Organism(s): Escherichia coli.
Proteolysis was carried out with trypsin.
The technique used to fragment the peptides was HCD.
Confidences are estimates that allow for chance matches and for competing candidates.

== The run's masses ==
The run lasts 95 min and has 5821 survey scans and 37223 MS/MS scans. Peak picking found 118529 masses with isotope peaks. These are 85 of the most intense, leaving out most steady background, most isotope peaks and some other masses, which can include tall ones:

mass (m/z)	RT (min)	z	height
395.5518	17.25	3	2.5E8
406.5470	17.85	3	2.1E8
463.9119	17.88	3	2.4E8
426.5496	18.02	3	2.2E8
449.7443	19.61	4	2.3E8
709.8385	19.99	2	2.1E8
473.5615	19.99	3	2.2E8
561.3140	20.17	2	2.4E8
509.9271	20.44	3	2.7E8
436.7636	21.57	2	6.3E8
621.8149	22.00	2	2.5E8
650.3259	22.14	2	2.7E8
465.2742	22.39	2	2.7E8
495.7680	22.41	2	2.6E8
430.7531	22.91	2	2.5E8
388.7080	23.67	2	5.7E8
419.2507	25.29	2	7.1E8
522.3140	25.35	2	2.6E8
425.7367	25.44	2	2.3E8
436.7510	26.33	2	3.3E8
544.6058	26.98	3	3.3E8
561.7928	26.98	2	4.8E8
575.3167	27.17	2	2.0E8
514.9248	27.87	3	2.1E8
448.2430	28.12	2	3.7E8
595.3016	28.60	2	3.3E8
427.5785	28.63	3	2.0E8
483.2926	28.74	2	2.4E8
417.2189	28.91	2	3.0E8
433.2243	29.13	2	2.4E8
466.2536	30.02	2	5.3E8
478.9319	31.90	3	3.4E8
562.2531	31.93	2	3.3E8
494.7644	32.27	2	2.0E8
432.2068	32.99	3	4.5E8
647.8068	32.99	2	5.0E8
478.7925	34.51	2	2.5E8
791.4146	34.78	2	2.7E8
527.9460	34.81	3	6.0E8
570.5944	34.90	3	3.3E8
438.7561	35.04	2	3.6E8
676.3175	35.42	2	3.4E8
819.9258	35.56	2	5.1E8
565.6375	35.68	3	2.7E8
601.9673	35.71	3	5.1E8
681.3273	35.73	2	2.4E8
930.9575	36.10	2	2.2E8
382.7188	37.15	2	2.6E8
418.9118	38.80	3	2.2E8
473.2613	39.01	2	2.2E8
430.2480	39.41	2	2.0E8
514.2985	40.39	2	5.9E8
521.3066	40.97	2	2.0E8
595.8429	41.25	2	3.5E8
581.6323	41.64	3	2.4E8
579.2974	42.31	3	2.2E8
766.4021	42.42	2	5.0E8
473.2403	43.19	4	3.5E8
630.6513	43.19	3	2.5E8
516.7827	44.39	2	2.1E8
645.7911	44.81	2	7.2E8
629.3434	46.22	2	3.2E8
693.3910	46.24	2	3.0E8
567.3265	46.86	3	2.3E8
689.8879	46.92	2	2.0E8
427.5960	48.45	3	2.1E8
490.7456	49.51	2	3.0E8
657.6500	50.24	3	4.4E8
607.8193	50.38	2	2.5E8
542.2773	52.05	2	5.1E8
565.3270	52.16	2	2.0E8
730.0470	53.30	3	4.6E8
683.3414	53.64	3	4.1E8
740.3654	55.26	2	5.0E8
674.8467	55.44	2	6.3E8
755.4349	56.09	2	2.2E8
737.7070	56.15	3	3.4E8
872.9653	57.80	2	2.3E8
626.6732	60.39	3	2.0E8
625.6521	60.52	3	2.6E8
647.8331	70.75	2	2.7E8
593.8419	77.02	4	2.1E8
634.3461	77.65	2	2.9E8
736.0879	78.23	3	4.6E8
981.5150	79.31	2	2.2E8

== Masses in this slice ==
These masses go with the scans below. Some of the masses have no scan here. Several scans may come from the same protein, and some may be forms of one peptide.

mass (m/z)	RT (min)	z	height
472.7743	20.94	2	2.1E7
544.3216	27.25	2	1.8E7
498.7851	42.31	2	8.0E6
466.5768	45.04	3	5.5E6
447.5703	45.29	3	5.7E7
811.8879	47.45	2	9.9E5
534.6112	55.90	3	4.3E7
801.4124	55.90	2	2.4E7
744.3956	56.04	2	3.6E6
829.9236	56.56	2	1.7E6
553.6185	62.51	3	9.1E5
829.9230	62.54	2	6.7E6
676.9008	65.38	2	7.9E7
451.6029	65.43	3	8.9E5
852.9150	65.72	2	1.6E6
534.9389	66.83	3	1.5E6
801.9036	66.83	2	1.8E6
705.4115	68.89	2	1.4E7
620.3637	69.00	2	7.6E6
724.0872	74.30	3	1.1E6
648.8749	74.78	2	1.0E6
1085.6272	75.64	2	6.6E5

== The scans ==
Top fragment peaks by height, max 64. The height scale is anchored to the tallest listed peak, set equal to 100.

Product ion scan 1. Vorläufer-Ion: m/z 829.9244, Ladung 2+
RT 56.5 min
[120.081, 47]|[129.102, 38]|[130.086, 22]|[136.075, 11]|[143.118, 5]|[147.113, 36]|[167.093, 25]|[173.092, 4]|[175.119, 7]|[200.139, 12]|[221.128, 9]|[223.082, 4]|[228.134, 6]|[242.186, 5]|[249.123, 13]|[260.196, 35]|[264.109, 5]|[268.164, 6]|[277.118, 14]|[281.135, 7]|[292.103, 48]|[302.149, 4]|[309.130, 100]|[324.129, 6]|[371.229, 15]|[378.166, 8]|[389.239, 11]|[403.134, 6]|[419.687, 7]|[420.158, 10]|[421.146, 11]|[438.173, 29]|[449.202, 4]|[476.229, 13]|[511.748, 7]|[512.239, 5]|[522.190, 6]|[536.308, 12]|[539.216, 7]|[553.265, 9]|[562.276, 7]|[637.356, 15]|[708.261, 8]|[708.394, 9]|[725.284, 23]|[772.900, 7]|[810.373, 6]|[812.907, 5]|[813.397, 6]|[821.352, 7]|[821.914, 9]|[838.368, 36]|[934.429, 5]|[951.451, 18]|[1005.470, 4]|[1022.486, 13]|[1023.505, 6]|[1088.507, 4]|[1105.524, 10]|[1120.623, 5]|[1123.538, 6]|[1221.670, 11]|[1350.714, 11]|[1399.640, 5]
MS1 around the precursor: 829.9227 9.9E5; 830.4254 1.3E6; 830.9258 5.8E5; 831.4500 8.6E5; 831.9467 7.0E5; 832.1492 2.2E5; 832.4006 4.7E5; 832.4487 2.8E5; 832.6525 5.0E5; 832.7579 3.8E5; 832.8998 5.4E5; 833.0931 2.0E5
Peaks accounted for:
120.081	imm F
129.102	y_1-H2O
130.086	y_1-NH3
147.113	y_1
173.092	int. AT
221.128	int. TF-CO
242.186	y_2-H2O
249.123	int. TF
260.196	y_2
277.118	int. FE
281.135	a_2
292.103	b_2-NH3
309.130	b_2
324.129	int. H[+57.0215]E
371.229	y_3-H2O
378.166	int. TFE
389.239	y_3
419.687	b_7++
420.158	b_3-H2O
421.146	b_3-NH3
438.173	b_3
449.202	int. ATFE
476.229	b_8++
511.748	b_9++
522.190	b_4-NH3
536.308	y_4
539.216	b_4
553.265	b_10-H2O++
562.276	b_10++
637.356	y_5
708.261	b_6-NH3
708.394	y_6
725.284	b_6
772.900	y_13++
810.373	a_7
838.368	b_7
934.429	b_8-NH3
951.451	b_8
1005.470	b_9-NH3
1022.486	b_9
1105.524	b_10-H2O
1120.623	y_10
1123.538	b_10
1221.670	y_11
1350.714	y_12
1399.640	b_12
Putative IDs:
1) NH[+57.0215]ETGELLATFELK [likely, 75%]
Protein: Aconitate hydratase B (acnB, P36683), if the peptide is right

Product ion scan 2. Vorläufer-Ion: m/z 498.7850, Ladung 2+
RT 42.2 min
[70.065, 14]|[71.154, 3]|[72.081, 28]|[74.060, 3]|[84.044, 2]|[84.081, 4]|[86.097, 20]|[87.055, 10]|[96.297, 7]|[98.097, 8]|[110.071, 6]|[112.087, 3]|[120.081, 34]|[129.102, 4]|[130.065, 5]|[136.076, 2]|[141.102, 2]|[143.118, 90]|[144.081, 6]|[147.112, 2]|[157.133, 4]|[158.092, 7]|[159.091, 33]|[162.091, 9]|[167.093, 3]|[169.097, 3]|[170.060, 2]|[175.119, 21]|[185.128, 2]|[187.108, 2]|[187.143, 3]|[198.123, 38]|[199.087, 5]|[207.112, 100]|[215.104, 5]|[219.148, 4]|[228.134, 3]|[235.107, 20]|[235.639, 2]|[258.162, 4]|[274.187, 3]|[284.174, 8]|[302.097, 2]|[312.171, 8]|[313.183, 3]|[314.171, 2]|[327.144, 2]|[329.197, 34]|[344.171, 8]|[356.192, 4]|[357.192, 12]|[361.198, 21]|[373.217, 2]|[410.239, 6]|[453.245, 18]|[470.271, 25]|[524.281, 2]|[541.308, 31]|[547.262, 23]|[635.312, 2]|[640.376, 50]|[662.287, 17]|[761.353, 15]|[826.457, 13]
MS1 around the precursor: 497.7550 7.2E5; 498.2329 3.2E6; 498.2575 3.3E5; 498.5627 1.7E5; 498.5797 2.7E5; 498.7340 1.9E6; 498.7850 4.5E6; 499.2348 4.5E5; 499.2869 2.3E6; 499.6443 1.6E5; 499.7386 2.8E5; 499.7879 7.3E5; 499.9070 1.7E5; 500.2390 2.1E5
Peaks accounted for:
70.065	imm P
72.081	imm V
74.060	imm T
86.097	imm L/I
112.087	imm R-NH3
141.102	int. AP-CO
143.118	a_1
158.092	y_1-NH3
159.091	imm W
169.097	int. AP
175.119	y_1
235.639	y_4++
329.197	a_2
356.192	y_3-NH3
357.192	b_2
373.217	y_3
453.245	y_4-NH3
470.271	y_4
524.281	y_5-NH3
541.308	y_5
640.376	y_6
826.457	y_7
Putative IDs:
1) [+57.0215]-LWVAPPTR [very likely, 90%]
Protein: Aconitate hydratase B (acnB, P36683)

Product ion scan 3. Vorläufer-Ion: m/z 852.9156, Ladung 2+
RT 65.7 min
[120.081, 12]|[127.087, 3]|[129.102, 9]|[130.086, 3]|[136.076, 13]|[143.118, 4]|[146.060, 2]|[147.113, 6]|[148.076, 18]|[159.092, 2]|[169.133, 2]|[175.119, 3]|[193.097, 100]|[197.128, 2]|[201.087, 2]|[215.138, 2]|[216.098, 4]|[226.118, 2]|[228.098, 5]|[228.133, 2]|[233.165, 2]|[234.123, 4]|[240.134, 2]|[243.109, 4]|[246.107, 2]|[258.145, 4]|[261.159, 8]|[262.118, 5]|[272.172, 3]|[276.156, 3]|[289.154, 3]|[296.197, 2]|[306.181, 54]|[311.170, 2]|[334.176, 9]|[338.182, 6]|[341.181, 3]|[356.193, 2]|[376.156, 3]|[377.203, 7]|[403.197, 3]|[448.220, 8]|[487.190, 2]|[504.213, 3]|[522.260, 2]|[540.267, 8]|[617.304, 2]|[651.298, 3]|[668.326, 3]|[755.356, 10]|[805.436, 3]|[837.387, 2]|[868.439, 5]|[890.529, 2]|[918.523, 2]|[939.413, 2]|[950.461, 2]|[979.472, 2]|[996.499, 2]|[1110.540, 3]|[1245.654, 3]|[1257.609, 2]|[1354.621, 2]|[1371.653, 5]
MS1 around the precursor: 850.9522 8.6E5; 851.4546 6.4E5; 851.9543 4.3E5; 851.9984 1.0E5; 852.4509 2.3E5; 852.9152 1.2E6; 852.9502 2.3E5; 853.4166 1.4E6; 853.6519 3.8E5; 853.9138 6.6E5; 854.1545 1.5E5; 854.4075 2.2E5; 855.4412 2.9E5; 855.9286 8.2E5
Peaks accounted for:
120.081	imm F
129.102	y_1-H2O
130.086	y_1-NH3
136.076	imm Y
147.113	y_1
193.097	a_1
216.098	int. SQ
228.133	int. LN
234.123	int. NF-CO
243.109	int. NQ
258.145	y_2-H2O
262.118	int. NF
276.156	y_2
306.181	a_2
334.176	b_2
356.193	int. NQL
377.203	y_3
448.220	b_3
522.260	y_4-H2O
540.267	y_4
651.298	y_5-NH3
668.326	y_5
755.356	y_6
837.387	b_6
868.439	y_7
979.472	y_8-NH3
996.499	y_8
1110.540	y_9
1257.609	y_10
1354.621	y_11-NH3
1371.653	y_11
Putative IDs:
1) [+57.0215]-YLNFNQLSQYTEK [likely, 70%]
Protein: Aconitate hydratase B (acnB, P36683), if the peptide is right

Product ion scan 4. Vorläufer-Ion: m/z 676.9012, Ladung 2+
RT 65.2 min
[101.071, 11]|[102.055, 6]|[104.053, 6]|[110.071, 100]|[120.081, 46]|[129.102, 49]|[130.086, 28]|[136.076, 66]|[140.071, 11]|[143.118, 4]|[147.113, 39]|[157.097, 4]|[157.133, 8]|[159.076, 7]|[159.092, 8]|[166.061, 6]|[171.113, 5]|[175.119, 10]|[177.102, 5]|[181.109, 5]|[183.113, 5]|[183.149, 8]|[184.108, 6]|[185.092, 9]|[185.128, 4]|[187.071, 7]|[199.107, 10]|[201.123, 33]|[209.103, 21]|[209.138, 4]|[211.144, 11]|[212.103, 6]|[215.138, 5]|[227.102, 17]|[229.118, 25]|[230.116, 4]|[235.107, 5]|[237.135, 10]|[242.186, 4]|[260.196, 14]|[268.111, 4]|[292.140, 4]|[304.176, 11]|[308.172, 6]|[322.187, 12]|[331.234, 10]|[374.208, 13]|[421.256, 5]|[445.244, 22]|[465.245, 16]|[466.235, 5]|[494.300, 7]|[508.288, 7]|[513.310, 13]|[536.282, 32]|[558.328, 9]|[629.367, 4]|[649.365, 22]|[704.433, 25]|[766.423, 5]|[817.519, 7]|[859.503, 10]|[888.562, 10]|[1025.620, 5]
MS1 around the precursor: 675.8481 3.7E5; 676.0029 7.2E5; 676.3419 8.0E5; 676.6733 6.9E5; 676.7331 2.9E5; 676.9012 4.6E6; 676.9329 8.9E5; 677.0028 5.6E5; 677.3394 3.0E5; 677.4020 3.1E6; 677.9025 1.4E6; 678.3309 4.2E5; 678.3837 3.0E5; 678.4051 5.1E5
Peaks accounted for:
110.071	imm H
129.102	y_1-H2O
130.086	y_1-NH3
136.076	imm Y
147.113	y_1
157.133	int. AI-CO
181.109	int. HA-CO
183.149	int. IP-CO
185.128	int. AI
201.123	a_2
209.103	int. HA
209.138	int. VH-CO
211.144	int. IP
229.118	b_2
235.107	int. YA
237.135	int. VH
242.186	y_2-H2O
260.196	y_2
308.172	int. VHA
322.187	int. HAI
331.234	y_3
374.208	int. PLY
421.256	int. LVHA
445.244	int. PLYA
465.245	b_4
494.300	y_4
508.288	a_5
513.310	y_9++
536.282	b_5
558.328	int. PLYAI
649.365	b_6
704.433	y_6
817.519	y_7
859.503	b_8
888.562	y_8
1025.620	y_9
Putative IDs:
1) DLVHAIPLYAIK [near certain, 99%]
Protein: Aconitate hydratase B (acnB, P36683)

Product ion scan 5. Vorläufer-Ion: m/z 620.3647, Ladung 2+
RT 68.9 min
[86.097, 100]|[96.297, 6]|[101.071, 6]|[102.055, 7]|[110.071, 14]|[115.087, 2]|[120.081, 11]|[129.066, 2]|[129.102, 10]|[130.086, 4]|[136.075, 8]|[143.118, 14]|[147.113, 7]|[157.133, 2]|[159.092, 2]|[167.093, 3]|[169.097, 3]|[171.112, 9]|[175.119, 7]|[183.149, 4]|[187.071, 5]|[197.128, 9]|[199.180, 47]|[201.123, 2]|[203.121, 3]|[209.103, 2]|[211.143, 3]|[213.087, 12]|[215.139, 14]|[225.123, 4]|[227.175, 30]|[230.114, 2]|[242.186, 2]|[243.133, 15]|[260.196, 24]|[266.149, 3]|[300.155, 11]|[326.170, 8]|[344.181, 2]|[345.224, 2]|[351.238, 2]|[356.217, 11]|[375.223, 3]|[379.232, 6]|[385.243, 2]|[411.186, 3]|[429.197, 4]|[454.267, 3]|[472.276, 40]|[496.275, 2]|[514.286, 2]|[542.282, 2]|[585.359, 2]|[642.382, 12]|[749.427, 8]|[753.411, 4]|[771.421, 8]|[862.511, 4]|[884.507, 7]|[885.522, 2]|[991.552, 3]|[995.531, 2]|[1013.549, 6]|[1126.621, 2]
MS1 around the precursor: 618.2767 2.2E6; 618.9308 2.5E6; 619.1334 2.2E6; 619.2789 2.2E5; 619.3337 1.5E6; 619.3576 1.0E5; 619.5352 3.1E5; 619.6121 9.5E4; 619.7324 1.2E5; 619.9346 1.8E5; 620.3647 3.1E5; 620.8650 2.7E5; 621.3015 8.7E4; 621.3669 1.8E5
Peaks accounted for:
86.097	imm L/I
102.055	imm E
129.102	y_1-H2O
130.086	y_1-NH3
143.118	int. GL-CO
147.113	y_1
171.112	int. GL
183.149	int. LP-CO
187.071	int. EG
199.180	a_2
211.143	int. LP
213.087	int. PD
215.139	int. LE-CO
225.123	int. LE-H2O
227.175	b_2
242.186	y_2-H2O
243.133	int. LE
260.196	y_2
300.155	int. IEG
326.170	int. LPD
356.217	b_3
375.223	y_3
429.197	int. EIEG
454.267	y_4-H2O
472.276	y_4
585.359	y_5
642.382	y_6
753.411	y_7-H2O
771.421	y_7
884.507	y_8
995.531	y_9-H2O
1013.549	y_9
Putative IDs:
1) ILEIEGLPDLK [near certain, 99%]
Protein: Aconitate hydratase B (acnB, P36683)

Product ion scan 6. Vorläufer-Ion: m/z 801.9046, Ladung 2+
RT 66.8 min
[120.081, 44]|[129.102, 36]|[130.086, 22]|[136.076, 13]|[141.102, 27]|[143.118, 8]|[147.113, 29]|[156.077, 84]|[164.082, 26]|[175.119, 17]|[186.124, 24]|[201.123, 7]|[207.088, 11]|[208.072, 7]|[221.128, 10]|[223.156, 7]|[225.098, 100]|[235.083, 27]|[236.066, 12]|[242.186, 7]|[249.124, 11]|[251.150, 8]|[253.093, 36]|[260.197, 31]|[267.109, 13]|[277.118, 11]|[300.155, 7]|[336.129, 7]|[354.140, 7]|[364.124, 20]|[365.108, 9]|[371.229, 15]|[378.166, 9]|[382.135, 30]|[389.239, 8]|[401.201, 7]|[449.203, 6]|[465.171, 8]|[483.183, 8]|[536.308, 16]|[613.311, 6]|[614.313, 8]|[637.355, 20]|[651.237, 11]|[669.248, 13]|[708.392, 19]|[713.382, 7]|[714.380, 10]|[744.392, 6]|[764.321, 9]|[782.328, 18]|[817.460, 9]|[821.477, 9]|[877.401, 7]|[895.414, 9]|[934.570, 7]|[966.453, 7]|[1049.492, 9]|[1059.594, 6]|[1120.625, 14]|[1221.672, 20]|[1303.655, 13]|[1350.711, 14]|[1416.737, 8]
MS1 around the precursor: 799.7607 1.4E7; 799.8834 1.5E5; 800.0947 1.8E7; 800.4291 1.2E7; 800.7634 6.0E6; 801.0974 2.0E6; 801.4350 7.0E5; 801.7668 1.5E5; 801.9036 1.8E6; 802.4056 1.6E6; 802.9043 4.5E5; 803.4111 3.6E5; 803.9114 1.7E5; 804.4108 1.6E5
Peaks accounted for:
120.081	imm F
129.102	y_1-H2O
130.086	y_1-NH3
147.113	y_1
221.128	int. TF-CO
225.098	a_2
235.083	b_2-H2O
236.066	b_2-NH3
242.186	y_2-H2O
249.124	int. TF
253.093	b_2
260.197	y_2
267.109	int. HE
277.118	int. FE
300.155	int. GEL
354.140	a_3
364.124	b_3-H2O
365.108	b_3-NH3
371.229	y_3-H2O
378.166	int. TFE
382.135	b_3
389.239	y_3
401.201	int. TGEL
449.203	int. ATFE
465.171	b_4-H2O
483.183	b_4
536.308	y_4
637.355	y_5
651.237	b_6-H2O
669.248	b_6
708.392	y_6
744.392	y_13++
764.321	b_7-H2O
782.328	b_7
821.477	y_7
877.401	b_8-H2O
895.414	b_8
966.453	b_9
1049.492	b_10-H2O
1120.625	y_10
1221.672	y_11
1350.711	y_12
Putative IDs:
1) N[+0.9840]HETGELLATFELK [near certain, 99%]
Protein: Aconitate hydratase B (acnB, P36683)

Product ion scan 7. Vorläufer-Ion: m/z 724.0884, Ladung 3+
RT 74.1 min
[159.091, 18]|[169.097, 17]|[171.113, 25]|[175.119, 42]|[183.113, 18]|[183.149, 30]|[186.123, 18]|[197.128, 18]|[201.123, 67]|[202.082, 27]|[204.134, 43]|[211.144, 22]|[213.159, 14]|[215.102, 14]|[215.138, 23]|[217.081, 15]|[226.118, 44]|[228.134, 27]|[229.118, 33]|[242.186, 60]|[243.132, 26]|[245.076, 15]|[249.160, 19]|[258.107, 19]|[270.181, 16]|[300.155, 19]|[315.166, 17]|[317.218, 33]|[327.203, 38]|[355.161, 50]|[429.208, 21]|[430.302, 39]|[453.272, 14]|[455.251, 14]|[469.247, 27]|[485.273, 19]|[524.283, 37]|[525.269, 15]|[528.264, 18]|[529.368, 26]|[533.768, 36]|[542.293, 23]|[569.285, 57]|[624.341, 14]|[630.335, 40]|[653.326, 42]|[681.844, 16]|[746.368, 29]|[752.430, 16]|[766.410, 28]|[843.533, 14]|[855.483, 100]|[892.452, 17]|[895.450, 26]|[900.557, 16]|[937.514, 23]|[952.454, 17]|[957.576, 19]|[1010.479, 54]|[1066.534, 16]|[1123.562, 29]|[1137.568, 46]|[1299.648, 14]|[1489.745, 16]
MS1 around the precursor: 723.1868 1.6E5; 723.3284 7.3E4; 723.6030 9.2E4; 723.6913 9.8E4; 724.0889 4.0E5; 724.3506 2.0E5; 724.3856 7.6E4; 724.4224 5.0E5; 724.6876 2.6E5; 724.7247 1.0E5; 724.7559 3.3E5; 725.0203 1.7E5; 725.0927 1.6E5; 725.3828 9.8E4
Peaks accounted for: nothing assigned
Putative IDs: not identified

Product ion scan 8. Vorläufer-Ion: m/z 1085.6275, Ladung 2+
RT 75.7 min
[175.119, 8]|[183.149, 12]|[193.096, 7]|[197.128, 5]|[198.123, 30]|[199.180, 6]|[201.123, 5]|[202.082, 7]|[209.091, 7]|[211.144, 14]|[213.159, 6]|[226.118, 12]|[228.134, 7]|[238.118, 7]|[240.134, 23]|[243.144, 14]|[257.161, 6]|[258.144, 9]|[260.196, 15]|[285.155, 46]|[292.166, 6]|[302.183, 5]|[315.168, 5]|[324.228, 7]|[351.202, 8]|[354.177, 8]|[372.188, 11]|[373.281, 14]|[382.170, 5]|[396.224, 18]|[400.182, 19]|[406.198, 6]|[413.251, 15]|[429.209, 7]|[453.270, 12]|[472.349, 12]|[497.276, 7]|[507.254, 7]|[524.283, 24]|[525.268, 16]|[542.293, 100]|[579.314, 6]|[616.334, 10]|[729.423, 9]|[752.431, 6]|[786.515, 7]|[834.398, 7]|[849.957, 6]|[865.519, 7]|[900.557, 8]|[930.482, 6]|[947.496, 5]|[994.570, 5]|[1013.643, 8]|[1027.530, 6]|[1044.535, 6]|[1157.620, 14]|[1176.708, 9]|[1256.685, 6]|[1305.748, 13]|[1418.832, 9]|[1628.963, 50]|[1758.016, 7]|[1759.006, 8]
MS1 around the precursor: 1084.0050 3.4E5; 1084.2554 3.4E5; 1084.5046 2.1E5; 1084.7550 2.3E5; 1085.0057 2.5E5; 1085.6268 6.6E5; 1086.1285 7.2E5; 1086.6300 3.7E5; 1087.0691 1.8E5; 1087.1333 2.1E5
Peaks accounted for:
183.149	int. PI-CO
202.082	int. NS
211.144	int. PI
213.159	int. IV
228.134	int. LN
240.134	int. KE-H2O
243.144	int. NK
257.161	a_2
258.144	int. KE
260.196	y_2
285.155	b_2
315.168	int. LNS
324.228	int. PII
354.177	int. NKE-H2O
372.188	int. NKE
373.281	y_3
396.224	b_3-NH3
406.198	int. IEY
413.251	b_3
429.209	int. LNSN
453.270	int. EPII
472.349	y_4
524.283	b_4-H2O
525.268	b_4-NH3
542.293	b_4
579.314	b_9++
616.334	int. PIIEY
729.423	int. PIIEYL
752.431	b_6
786.515	y_7
849.957	b_14++
865.519	b_7
900.557	y_8
994.570	b_8
1013.643	y_9
1157.620	b_9
1176.708	y_10
1305.748	y_11
1418.832	y_12
1628.963	y_14
1758.016	y_15
1759.006	y_15 iso1
Putative IDs:
1) [+57.0215]-LNKEPIIEYLNSNIVLLK [likely, 70%]
Protein: Aconitate hydratase B (acnB, P36683), if the peptide is right

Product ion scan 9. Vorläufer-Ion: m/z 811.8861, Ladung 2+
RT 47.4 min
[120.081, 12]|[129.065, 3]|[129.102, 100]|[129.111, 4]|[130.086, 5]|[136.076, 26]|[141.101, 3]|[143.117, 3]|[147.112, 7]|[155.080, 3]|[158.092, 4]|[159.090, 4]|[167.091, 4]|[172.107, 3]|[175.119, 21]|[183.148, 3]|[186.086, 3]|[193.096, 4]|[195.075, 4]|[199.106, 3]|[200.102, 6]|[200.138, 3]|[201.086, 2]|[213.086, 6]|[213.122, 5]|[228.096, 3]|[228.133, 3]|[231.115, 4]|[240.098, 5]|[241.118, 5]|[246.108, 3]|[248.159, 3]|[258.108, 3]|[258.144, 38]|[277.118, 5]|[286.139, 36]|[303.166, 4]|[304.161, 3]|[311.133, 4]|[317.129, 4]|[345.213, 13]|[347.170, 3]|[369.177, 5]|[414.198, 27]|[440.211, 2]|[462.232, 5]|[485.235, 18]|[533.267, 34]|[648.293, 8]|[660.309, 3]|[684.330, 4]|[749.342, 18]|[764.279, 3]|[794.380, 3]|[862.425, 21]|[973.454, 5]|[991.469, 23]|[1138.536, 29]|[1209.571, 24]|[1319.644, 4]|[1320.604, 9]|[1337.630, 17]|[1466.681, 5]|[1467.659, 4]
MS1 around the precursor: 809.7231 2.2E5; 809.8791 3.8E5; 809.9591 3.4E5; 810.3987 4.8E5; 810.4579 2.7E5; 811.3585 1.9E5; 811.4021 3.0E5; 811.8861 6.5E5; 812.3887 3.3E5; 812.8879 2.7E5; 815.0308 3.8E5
Peaks accounted for:
120.081	imm F
129.102	a_1
158.092	y_1-NH3
172.107	int. QA-CO
175.119	y_1
200.102	int. QA
201.086	int. AE
240.098	int. EQ-H2O
258.108	int. EQ
258.144	a_2
277.118	int. FE
286.139	b_2
304.161	y_2
347.170	int. QAF
414.198	b_3
462.232	y_4
485.235	b_4
533.267	y_5
648.293	y_6
660.309	y_12-H2O++
749.342	y_7
862.425	y_8
973.454	y_9-H2O
991.469	y_9
1138.536	y_10
1209.571	y_11
1320.604	y_12-NH3
1337.630	y_12
1466.681	y_13
Putative IDs:
1) [+57.0215]-VEQAFELTDASAER [likely, 80%]
Protein: Aconitate hydratase B (acnB, P36683), if the peptide is right

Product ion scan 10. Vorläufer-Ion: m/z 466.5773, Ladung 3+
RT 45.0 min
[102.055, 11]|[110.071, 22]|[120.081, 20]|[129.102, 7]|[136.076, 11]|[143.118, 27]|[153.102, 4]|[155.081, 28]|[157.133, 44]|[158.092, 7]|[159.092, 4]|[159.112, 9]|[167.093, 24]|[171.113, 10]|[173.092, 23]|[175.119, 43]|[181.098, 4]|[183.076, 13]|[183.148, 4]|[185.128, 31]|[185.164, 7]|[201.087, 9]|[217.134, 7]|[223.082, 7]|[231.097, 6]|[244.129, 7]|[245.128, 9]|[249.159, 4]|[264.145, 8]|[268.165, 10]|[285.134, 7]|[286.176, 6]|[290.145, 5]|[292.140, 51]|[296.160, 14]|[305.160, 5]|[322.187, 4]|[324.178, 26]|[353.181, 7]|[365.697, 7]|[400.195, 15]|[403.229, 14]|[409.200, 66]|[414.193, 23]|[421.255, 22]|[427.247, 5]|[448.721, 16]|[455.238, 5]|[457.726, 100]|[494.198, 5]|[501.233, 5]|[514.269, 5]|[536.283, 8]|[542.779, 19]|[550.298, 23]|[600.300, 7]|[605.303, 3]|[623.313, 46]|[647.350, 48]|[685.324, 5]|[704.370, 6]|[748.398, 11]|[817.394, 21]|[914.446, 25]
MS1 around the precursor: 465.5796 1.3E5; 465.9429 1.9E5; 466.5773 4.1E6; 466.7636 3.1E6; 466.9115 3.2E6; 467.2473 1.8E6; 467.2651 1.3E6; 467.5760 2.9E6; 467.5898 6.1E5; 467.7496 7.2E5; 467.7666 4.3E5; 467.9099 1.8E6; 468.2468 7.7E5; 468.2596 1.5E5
Peaks accounted for:
102.055	a_1
110.071	imm H
120.081	imm F
143.118	int. LG-CO
157.133	int. AL-CO
158.092	y_1-NH3
171.113	int. LG
173.092	a_2
175.119	y_1
183.076	b_2-H2O
185.128	int. AL
201.087	b_2
264.145	int. PH[+57.0215]-CO
268.165	int. GLP
286.176	a_3
292.140	int. PH[+57.0215]
296.160	b_3-H2O
305.160	y_2-NH3
322.187	y_2
353.181	b_4-H2O
400.195	y_6-H2O++
409.200	y_6++
421.255	y_3
448.721	y_7-H2O++
457.726	y_7++
494.198	int. PH[+57.0215]SD
514.269	y_8++
536.283	y_4
542.779	y_9++
605.303	y_5-H2O
623.313	y_5
817.394	y_6
914.446	y_7
Putative IDs:
1) EALGLPH[+57.0215]SDVFR [very likely, 90%]
Protein: Aconitate hydratase B (acnB, P36683)

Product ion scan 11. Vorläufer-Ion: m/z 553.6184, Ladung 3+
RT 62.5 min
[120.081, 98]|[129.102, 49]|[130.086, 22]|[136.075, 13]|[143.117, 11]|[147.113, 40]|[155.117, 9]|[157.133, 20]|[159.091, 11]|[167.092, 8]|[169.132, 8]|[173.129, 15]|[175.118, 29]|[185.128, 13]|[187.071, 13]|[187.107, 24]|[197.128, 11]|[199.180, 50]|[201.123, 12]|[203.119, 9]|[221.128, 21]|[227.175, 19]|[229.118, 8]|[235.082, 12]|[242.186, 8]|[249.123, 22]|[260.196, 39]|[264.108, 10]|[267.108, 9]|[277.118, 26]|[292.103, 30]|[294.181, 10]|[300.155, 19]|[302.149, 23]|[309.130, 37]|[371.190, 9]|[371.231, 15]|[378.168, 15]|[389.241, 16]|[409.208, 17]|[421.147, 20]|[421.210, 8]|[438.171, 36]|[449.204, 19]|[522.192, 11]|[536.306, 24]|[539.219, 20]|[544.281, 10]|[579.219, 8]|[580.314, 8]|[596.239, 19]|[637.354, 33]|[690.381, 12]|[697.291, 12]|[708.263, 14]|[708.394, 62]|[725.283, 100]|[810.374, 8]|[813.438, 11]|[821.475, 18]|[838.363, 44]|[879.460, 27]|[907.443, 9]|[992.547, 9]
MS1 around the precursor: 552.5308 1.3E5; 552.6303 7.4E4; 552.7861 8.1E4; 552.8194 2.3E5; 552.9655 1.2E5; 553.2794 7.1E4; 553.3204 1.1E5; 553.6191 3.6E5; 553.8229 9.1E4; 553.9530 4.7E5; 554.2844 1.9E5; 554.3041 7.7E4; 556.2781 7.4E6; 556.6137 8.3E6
Relative to scan 6, this peptide measures about 56.04 Da heavier. The peaks in common include that scan's y_1, y_2, y_3, y_4, y_5, y_6 and y_7. Shifted by that mass: that scan's b_2 to 309.130, b_3 to 438.171, b_4 to 539.219, b_6 to 725.283, b_7 to 838.363.
Peaks accounted for:
120.081	imm F
129.102	y_1-H2O
130.086	y_1-NH3
147.113	y_1
157.133	int. LA-CO
185.128	int. LA
187.071	int. GE
199.180	int. LL-CO
221.128	int. TF-CO
227.175	int. LL
242.186	y_2-H2O
249.123	int. TF
260.196	y_2
267.108	int. HE
277.118	int. FE
292.103	b_2-NH3
300.155	int. GEL
309.130	b_2
371.231	y_3-H2O
378.168	int. TFE
389.241	y_3
421.147	b_3-NH3
438.171	b_3
449.204	int. ATFE
522.192	b_4-NH3
536.306	y_4
539.219	b_4
579.219	b_5-NH3
596.239	b_5
637.354	y_5
690.381	y_6-H2O
697.291	a_6
708.263	b_6-NH3
708.394	y_6
725.283	b_6
810.374	a_7
821.475	y_7
838.363	b_7
Putative IDs:
1) [+57.0215]-NHETGELLATFELK [toss-up, 60%]
2) NH[+57.0215]ETGELLATFELK [long shot, 10%]
Protein: Aconitate hydratase B (acnB, P36683), if the peptide is right

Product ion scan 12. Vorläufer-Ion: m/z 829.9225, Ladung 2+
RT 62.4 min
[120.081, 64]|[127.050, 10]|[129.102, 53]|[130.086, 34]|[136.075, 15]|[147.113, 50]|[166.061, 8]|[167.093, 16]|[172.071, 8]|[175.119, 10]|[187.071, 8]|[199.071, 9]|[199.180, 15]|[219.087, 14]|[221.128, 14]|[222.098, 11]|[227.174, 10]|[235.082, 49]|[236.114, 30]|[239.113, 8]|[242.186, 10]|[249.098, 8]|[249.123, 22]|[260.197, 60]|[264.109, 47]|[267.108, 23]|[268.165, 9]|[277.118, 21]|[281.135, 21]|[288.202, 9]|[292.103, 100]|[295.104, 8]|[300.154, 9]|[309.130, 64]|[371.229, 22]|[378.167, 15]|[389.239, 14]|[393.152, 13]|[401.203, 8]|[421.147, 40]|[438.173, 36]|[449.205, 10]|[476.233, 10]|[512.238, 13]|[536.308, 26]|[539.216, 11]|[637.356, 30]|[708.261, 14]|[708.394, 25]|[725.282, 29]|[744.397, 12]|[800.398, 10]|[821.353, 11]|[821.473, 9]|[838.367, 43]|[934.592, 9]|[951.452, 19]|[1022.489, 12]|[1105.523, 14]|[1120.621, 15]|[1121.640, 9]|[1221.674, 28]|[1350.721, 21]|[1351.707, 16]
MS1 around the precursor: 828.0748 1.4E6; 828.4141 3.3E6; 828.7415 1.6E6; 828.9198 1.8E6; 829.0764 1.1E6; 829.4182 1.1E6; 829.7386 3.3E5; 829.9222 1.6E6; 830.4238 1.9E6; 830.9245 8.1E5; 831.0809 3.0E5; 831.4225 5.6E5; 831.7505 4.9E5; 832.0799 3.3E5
Compared with scan 6, the neutral mass is about 56.04 Da heavier. Recurring here: that scan's y_4, y_5, y_6, y_7, y_10, y_11, y_12 and y_13++. Shifted by that mass: scan 6's b_2 to 309.130, b_3 to 438.173, b_4 to 539.216, b_6 to 725.282, b_7 to 838.367.
Peaks accounted for:
120.081	imm F
129.102	y_1-H2O
130.086	y_1-NH3
147.113	y_1
172.071	b_1
187.071	int. GE
199.180	int. LL-CO
221.128	int. TF-CO
227.174	int. LL
239.113	int. HE-CO
242.186	y_2-H2O
249.098	int. HE-H2O
249.123	int. TF
260.197	y_2
267.108	int. HE
277.118	int. FE
281.135	a_2
292.103	b_2-NH3
300.154	int. GEL
309.130	b_2
371.229	y_3-H2O
378.167	int. TFE
389.239	y_3
401.203	int. TGEL
421.147	b_3-NH3
438.173	b_3
449.205	int. ATFE
476.233	b_8++
536.308	y_4
539.216	b_4
637.356	y_5
708.261	b_6-NH3
708.394	y_6
725.282	b_6
744.397	y_13++
821.353	b_7-NH3
821.473	y_7
838.367	b_7
951.452	b_8
1022.489	b_9
1105.523	b_10-H2O
1120.621	y_10
1221.674	y_11
1350.721	y_12
Putative IDs:
1) [+57.0215]-NHETGELLATFELK [likely, 75%]
2) NH[+57.0215]ETGELLATFELK [long shot, 10%]
Protein: Aconitate hydratase B (acnB, P36683)

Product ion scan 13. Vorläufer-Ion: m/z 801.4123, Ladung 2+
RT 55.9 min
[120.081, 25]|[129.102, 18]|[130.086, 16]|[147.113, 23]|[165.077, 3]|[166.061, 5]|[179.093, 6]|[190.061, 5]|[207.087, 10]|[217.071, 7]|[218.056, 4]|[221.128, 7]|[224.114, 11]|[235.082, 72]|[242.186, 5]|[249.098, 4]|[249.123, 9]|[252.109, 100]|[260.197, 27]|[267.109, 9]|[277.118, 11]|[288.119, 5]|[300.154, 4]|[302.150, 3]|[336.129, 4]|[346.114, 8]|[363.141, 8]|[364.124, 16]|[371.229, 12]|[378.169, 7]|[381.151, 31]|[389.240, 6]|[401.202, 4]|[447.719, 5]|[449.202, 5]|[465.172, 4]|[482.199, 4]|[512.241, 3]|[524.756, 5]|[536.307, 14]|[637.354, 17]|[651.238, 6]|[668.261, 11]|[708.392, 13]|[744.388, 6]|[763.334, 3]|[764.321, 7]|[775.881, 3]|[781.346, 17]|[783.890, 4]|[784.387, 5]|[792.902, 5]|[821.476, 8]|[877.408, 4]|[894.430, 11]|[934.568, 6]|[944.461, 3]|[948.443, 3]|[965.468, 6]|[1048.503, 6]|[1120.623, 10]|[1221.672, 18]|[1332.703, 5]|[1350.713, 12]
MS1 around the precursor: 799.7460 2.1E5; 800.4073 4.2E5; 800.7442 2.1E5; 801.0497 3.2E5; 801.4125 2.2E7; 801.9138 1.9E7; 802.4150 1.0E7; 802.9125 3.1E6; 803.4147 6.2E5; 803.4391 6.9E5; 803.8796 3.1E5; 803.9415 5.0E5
Compared with scan 6, this peptide measures about 0.98 Da lighter. Shared peaks include that scan's y_4, y_5, y_6, y_7, y_10, y_11, y_12 and y_13++. Moved by the same mass: that scan's b_2 to 252.109, b_3 to 381.151, b_4 to 482.199, b_6 to 668.261, b_7 to 781.346.
Peaks accounted for:
120.081	imm F
129.102	y_1-H2O
130.086	y_1-NH3
147.113	y_1
221.128	int. TF-CO
224.114	a_2
235.082	b_2-NH3
242.186	y_2-H2O
249.098	int. HE-H2O
249.123	int. TF
252.109	b_2
260.197	y_2
267.109	int. HE
277.118	int. FE
288.119	int. ETG
300.154	int. GEL
363.141	b_3-H2O
364.124	b_3-NH3
371.229	y_3-H2O
378.169	int. TFE
381.151	b_3
389.240	y_3
401.202	int. TGEL
447.719	b_8++
449.202	int. ATFE
465.172	b_4-NH3
482.199	b_4
524.756	b_10-H2O++
536.307	y_4
637.354	y_5
651.238	b_6-NH3
668.261	b_6
708.392	y_6
744.388	y_13++
763.334	b_7-H2O
764.321	b_7-NH3
781.346	b_7
792.902	parent-NH3++
821.476	y_7
877.408	b_8-NH3
894.430	b_8
934.568	y_8
948.443	b_9-NH3
965.468	b_9
1048.503	b_10-H2O
1120.623	y_10
1221.672	y_11
1332.703	y_12-H2O
1350.713	y_12
Putative IDs:
1) NHETGELLATFELK [near certain, 99%]
Protein: Aconitate hydratase B (acnB, P36683)

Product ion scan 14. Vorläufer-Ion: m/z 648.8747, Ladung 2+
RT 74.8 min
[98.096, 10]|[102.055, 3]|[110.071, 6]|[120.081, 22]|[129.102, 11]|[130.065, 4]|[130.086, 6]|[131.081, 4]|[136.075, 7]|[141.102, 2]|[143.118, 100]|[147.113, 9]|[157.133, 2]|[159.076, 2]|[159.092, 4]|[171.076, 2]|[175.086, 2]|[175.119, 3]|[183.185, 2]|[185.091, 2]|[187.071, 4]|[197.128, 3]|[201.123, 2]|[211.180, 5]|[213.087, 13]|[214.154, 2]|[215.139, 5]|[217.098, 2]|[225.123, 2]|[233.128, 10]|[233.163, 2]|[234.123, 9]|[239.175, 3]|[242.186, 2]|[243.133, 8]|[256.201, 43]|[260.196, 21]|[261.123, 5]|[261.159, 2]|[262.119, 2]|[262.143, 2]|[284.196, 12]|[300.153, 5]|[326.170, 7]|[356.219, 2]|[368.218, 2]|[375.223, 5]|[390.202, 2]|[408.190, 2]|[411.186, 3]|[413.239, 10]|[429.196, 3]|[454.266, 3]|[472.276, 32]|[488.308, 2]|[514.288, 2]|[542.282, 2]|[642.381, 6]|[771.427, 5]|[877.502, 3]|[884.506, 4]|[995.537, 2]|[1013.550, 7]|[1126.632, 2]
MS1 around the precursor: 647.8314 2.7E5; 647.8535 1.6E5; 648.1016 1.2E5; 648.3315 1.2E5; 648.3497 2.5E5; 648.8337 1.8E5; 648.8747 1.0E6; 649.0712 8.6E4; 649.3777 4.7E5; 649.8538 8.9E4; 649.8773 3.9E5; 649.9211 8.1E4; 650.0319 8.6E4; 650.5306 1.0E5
Against scan 5, this peptide measures about 57.02 Da heavier. Recurring here: scan 5's y_1, y_2, y_3, y_4, y_6, y_7, y_8 and y_9. Shifted by that mass: that scan's b_2 to 284.196, b_3 to 413.239.
Peaks accounted for:
102.055	imm E
129.102	y_1-H2O
130.086	y_1-NH3
143.118	a_1
147.113	y_1
159.076	int. EG-CO
185.091	int. PD-CO
187.071	int. EG
213.087	int. PD
215.139	int. LE-CO
225.123	int. LE-H2O
242.186	y_2-H2O
243.133	int. LE
256.201	a_2
260.196	y_2
284.196	b_2
300.153	int. IEG
326.170	int. LPD
356.219	int. LEI
375.223	y_3
413.239	b_3
429.196	int. EIEG
454.266	y_4-H2O
472.276	y_4
642.381	y_6
771.427	y_7
884.506	y_8
995.537	y_9-H2O
1013.550	y_9
1126.632	y_10
Putative IDs:
1) [+57.0215]-ILEIEGLPDLK [very likely, 90%]
Protein: Aconitate hydratase B (acnB, P36683)

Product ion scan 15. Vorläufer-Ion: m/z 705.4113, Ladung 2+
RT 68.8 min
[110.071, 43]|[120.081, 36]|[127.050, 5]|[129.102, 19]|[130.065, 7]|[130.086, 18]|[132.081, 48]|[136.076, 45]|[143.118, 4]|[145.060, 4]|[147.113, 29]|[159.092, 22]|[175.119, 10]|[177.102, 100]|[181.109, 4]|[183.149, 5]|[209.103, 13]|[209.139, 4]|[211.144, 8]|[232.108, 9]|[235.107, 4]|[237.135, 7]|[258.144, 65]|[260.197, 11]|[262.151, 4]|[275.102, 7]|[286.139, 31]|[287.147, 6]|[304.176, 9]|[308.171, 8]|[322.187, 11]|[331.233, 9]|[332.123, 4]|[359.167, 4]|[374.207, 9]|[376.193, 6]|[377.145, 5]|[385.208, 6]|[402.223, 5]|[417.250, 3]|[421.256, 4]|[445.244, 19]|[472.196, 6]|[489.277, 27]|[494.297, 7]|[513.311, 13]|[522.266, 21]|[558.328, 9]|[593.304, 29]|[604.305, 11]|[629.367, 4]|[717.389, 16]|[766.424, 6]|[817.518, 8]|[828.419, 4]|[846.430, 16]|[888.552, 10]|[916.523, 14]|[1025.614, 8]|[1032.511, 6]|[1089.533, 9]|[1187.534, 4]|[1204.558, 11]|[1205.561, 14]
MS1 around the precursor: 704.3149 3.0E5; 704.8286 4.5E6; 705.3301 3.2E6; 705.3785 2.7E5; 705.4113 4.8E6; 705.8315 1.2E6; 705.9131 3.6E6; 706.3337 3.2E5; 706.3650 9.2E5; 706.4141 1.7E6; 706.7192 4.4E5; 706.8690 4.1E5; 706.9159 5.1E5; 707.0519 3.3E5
Relative to scan 4, this peptide measures about 57.02 Da heavier. The peaks in common include that scan's y_1, y_2, y_3, y_4, y_7, y_8, y_9 and y_9++. Moved by the same mass: that scan's b_2 to 286.139, b_4 to 522.266, b_5 to 593.304, b_8 to 916.523.
Peaks accounted for:
110.071	imm H
129.102	y_1-H2O
130.086	y_1-NH3
136.076	imm Y
145.060	a_1
147.113	y_1
181.109	int. HA-CO
183.149	int. IP-CO
209.103	int. HA
209.139	int. VH-CO
211.144	int. IP
235.107	int. YA
237.135	int. VH
258.144	a_2
260.197	y_2
286.139	b_2
308.171	int. VHA
322.187	int. HAI
331.233	y_3
374.207	int. PLY
385.208	b_3
402.223	b_7++
421.256	int. LVHA
445.244	int. PLYA
494.297	y_4
513.311	y_9++
522.266	b_4
558.328	int. PLYAI
593.304	b_5
817.518	y_7
888.552	y_8
916.523	b_8
1025.614	y_9
Putative IDs:
1) [+57.0215]-DLVHAIPLYAIK [toss-up, 55%]
2) D[+57.0215]LVHAIPLYAIK [long shot, 10%]
Protein: Aconitate hydratase B (acnB, P36683), if the peptide is right

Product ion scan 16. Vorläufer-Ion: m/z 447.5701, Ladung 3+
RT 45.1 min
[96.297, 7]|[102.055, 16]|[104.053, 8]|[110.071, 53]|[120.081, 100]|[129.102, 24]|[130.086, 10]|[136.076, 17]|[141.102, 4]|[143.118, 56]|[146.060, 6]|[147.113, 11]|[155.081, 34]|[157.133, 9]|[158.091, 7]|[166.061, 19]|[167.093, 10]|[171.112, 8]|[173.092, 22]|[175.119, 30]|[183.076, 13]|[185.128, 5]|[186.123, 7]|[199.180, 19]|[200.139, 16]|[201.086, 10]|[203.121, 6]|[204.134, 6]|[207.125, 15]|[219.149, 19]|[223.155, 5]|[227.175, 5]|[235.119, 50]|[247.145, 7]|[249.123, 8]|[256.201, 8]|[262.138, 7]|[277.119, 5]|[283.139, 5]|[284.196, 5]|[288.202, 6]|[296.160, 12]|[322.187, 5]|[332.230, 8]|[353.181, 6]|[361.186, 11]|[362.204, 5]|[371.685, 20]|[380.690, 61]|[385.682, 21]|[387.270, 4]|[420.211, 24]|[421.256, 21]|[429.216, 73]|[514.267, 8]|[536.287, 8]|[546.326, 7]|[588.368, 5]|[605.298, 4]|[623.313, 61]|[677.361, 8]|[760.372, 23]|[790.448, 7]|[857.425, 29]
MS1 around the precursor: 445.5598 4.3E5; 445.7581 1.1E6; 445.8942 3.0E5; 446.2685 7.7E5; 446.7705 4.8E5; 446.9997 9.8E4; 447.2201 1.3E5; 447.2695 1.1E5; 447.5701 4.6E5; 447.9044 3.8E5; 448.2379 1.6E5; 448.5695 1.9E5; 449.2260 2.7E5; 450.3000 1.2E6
Compared with scan 10, this peptide measures about 57.02 Da lighter. The peaks in common include that scan's b_2, y_1, y_2, y_3, y_4 and y_5. Shifted by that mass, divided by the ion's charge: that scan's y_6 to 760.372, y_6++ to 380.690, y_7 to 857.425, y_7++ to 429.216, y_9++ to 514.267.
Peaks accounted for:
102.055	a_1
110.071	imm H
120.081	imm F
143.118	int. LG-CO
157.133	int. AL-CO
158.091	y_1-NH3
171.112	int. LG
173.092	a_2
175.119	y_1
183.076	b_2-H2O
185.128	int. AL
201.086	b_2
207.125	int. PH-CO
219.149	int. VF-CO
235.119	int. PH
247.145	int. VF
284.196	int. LGL
296.160	b_3-H2O
322.187	y_2
353.181	b_4-H2O
371.685	y_6-H2O++
380.690	y_6++
420.211	y_7-H2O++
421.256	y_3
429.216	y_7++
514.267	y_9++
536.287	y_4
605.298	y_5-H2O
623.313	y_5
760.372	y_6
857.425	y_7
Putative IDs:
1) EALGLPHSDVFR [near certain, 99%]
Protein: Aconitate hydratase B (acnB, P36683)

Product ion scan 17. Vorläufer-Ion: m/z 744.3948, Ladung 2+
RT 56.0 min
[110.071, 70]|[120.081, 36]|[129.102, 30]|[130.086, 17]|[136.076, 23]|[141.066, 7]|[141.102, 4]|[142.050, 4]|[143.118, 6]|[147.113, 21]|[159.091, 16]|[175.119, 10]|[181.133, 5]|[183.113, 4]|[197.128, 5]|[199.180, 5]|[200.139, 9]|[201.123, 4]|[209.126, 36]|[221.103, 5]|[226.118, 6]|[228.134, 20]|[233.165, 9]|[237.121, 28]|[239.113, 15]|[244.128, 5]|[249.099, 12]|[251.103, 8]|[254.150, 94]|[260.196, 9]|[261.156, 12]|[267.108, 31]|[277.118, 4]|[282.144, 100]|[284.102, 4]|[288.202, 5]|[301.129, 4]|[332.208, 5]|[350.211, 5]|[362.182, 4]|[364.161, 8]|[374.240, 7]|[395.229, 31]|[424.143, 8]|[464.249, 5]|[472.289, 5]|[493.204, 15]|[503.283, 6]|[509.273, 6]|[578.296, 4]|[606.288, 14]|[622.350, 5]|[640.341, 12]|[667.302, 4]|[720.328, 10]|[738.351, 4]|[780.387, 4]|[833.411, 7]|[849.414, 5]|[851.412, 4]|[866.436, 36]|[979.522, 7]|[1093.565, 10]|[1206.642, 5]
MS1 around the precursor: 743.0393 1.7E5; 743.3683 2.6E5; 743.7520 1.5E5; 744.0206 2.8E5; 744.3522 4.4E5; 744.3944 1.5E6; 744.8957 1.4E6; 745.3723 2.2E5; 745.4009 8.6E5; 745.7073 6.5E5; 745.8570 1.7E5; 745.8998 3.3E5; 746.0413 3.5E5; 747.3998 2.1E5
Compared with scan 13, the neutral mass is about 114.03 Da lighter. Shared peaks include that scan's y_1 and y_2. Shifted by that mass: scan 13's b_3 to 267.108 (b_2 here), b_7 to 667.302 (b_6 here), b_8 to 780.387 (b_7 here).
Peaks accounted for:
110.071	imm H
120.081	imm F
129.102	y_1-H2O
130.086	y_1-NH3
147.113	y_1
239.113	a_2
249.099	b_2-H2O
260.196	y_2
267.108	b_2
667.302	b_6
780.387	b_7
833.411	b_8-H2O
Putative IDs:
1) HETGELLATFELK [likely, 75%]
Protein: Aconitate hydratase B (acnB, P36683), if the peptide is right

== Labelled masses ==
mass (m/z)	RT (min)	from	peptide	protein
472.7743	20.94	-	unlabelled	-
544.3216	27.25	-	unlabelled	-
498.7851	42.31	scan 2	[+57.0215]-LWVAPPTR	acnB
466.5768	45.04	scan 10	EALGLPH[+57.0215]SDVFR	acnB
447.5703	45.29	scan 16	EALGLPHSDVFR	acnB
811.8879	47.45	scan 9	[+57.0215]-VEQAFELTDASAER (uncertain)	acnB, if the peptide is right
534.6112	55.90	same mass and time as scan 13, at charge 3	NHETGELLATFELK	acnB
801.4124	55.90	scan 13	NHETGELLATFELK	acnB
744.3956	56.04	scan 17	HETGELLATFELK (uncertain)	acnB, if the peptide is right
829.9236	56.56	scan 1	NH[+57.0215]ETGELLATFELK (uncertain)	acnB, if the peptide is right
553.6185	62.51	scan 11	[+57.0215]-NHETGELLATFELK (uncertain)	acnB, if the peptide is right
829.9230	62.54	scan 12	[+57.0215]-NHETGELLATFELK (site uncertain)	acnB
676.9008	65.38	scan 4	DLVHAIPLYAIK	acnB
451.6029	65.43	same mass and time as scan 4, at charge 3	DLVHAIPLYAIK	acnB
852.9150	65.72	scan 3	[+57.0215]-YLNFNQLSQYTEK (uncertain)	acnB, if the peptide is right
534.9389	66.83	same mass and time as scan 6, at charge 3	N[+0.9840]HETGELLATFELK	acnB
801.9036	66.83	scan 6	N[+0.9840]HETGELLATFELK	acnB
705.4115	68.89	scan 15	[+57.0215]-DLVHAIPLYAIK (uncertain)	acnB, if the peptide is right
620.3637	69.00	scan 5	ILEIEGLPDLK	acnB
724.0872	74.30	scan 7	unlabelled	-
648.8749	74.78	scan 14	[+57.0215]-ILEIEGLPDLK	acnB
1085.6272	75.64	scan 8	[+57.0215]-LNKEPIIEYLNSNIVLLK (uncertain)	acnB, if the peptide is right

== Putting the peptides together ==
- Scans 2, 4, 5, 6, 10, 12, 13, 14 and 16: 5 peptides of Aconitate hydratase B (acnB, P36683). These scans cover residues 318-331, 359-370, 548-559, 578-588 and 735-742 of its 865 residues. Scans 1, 3, 8, 9, 11, 15 and 17 may belong here too.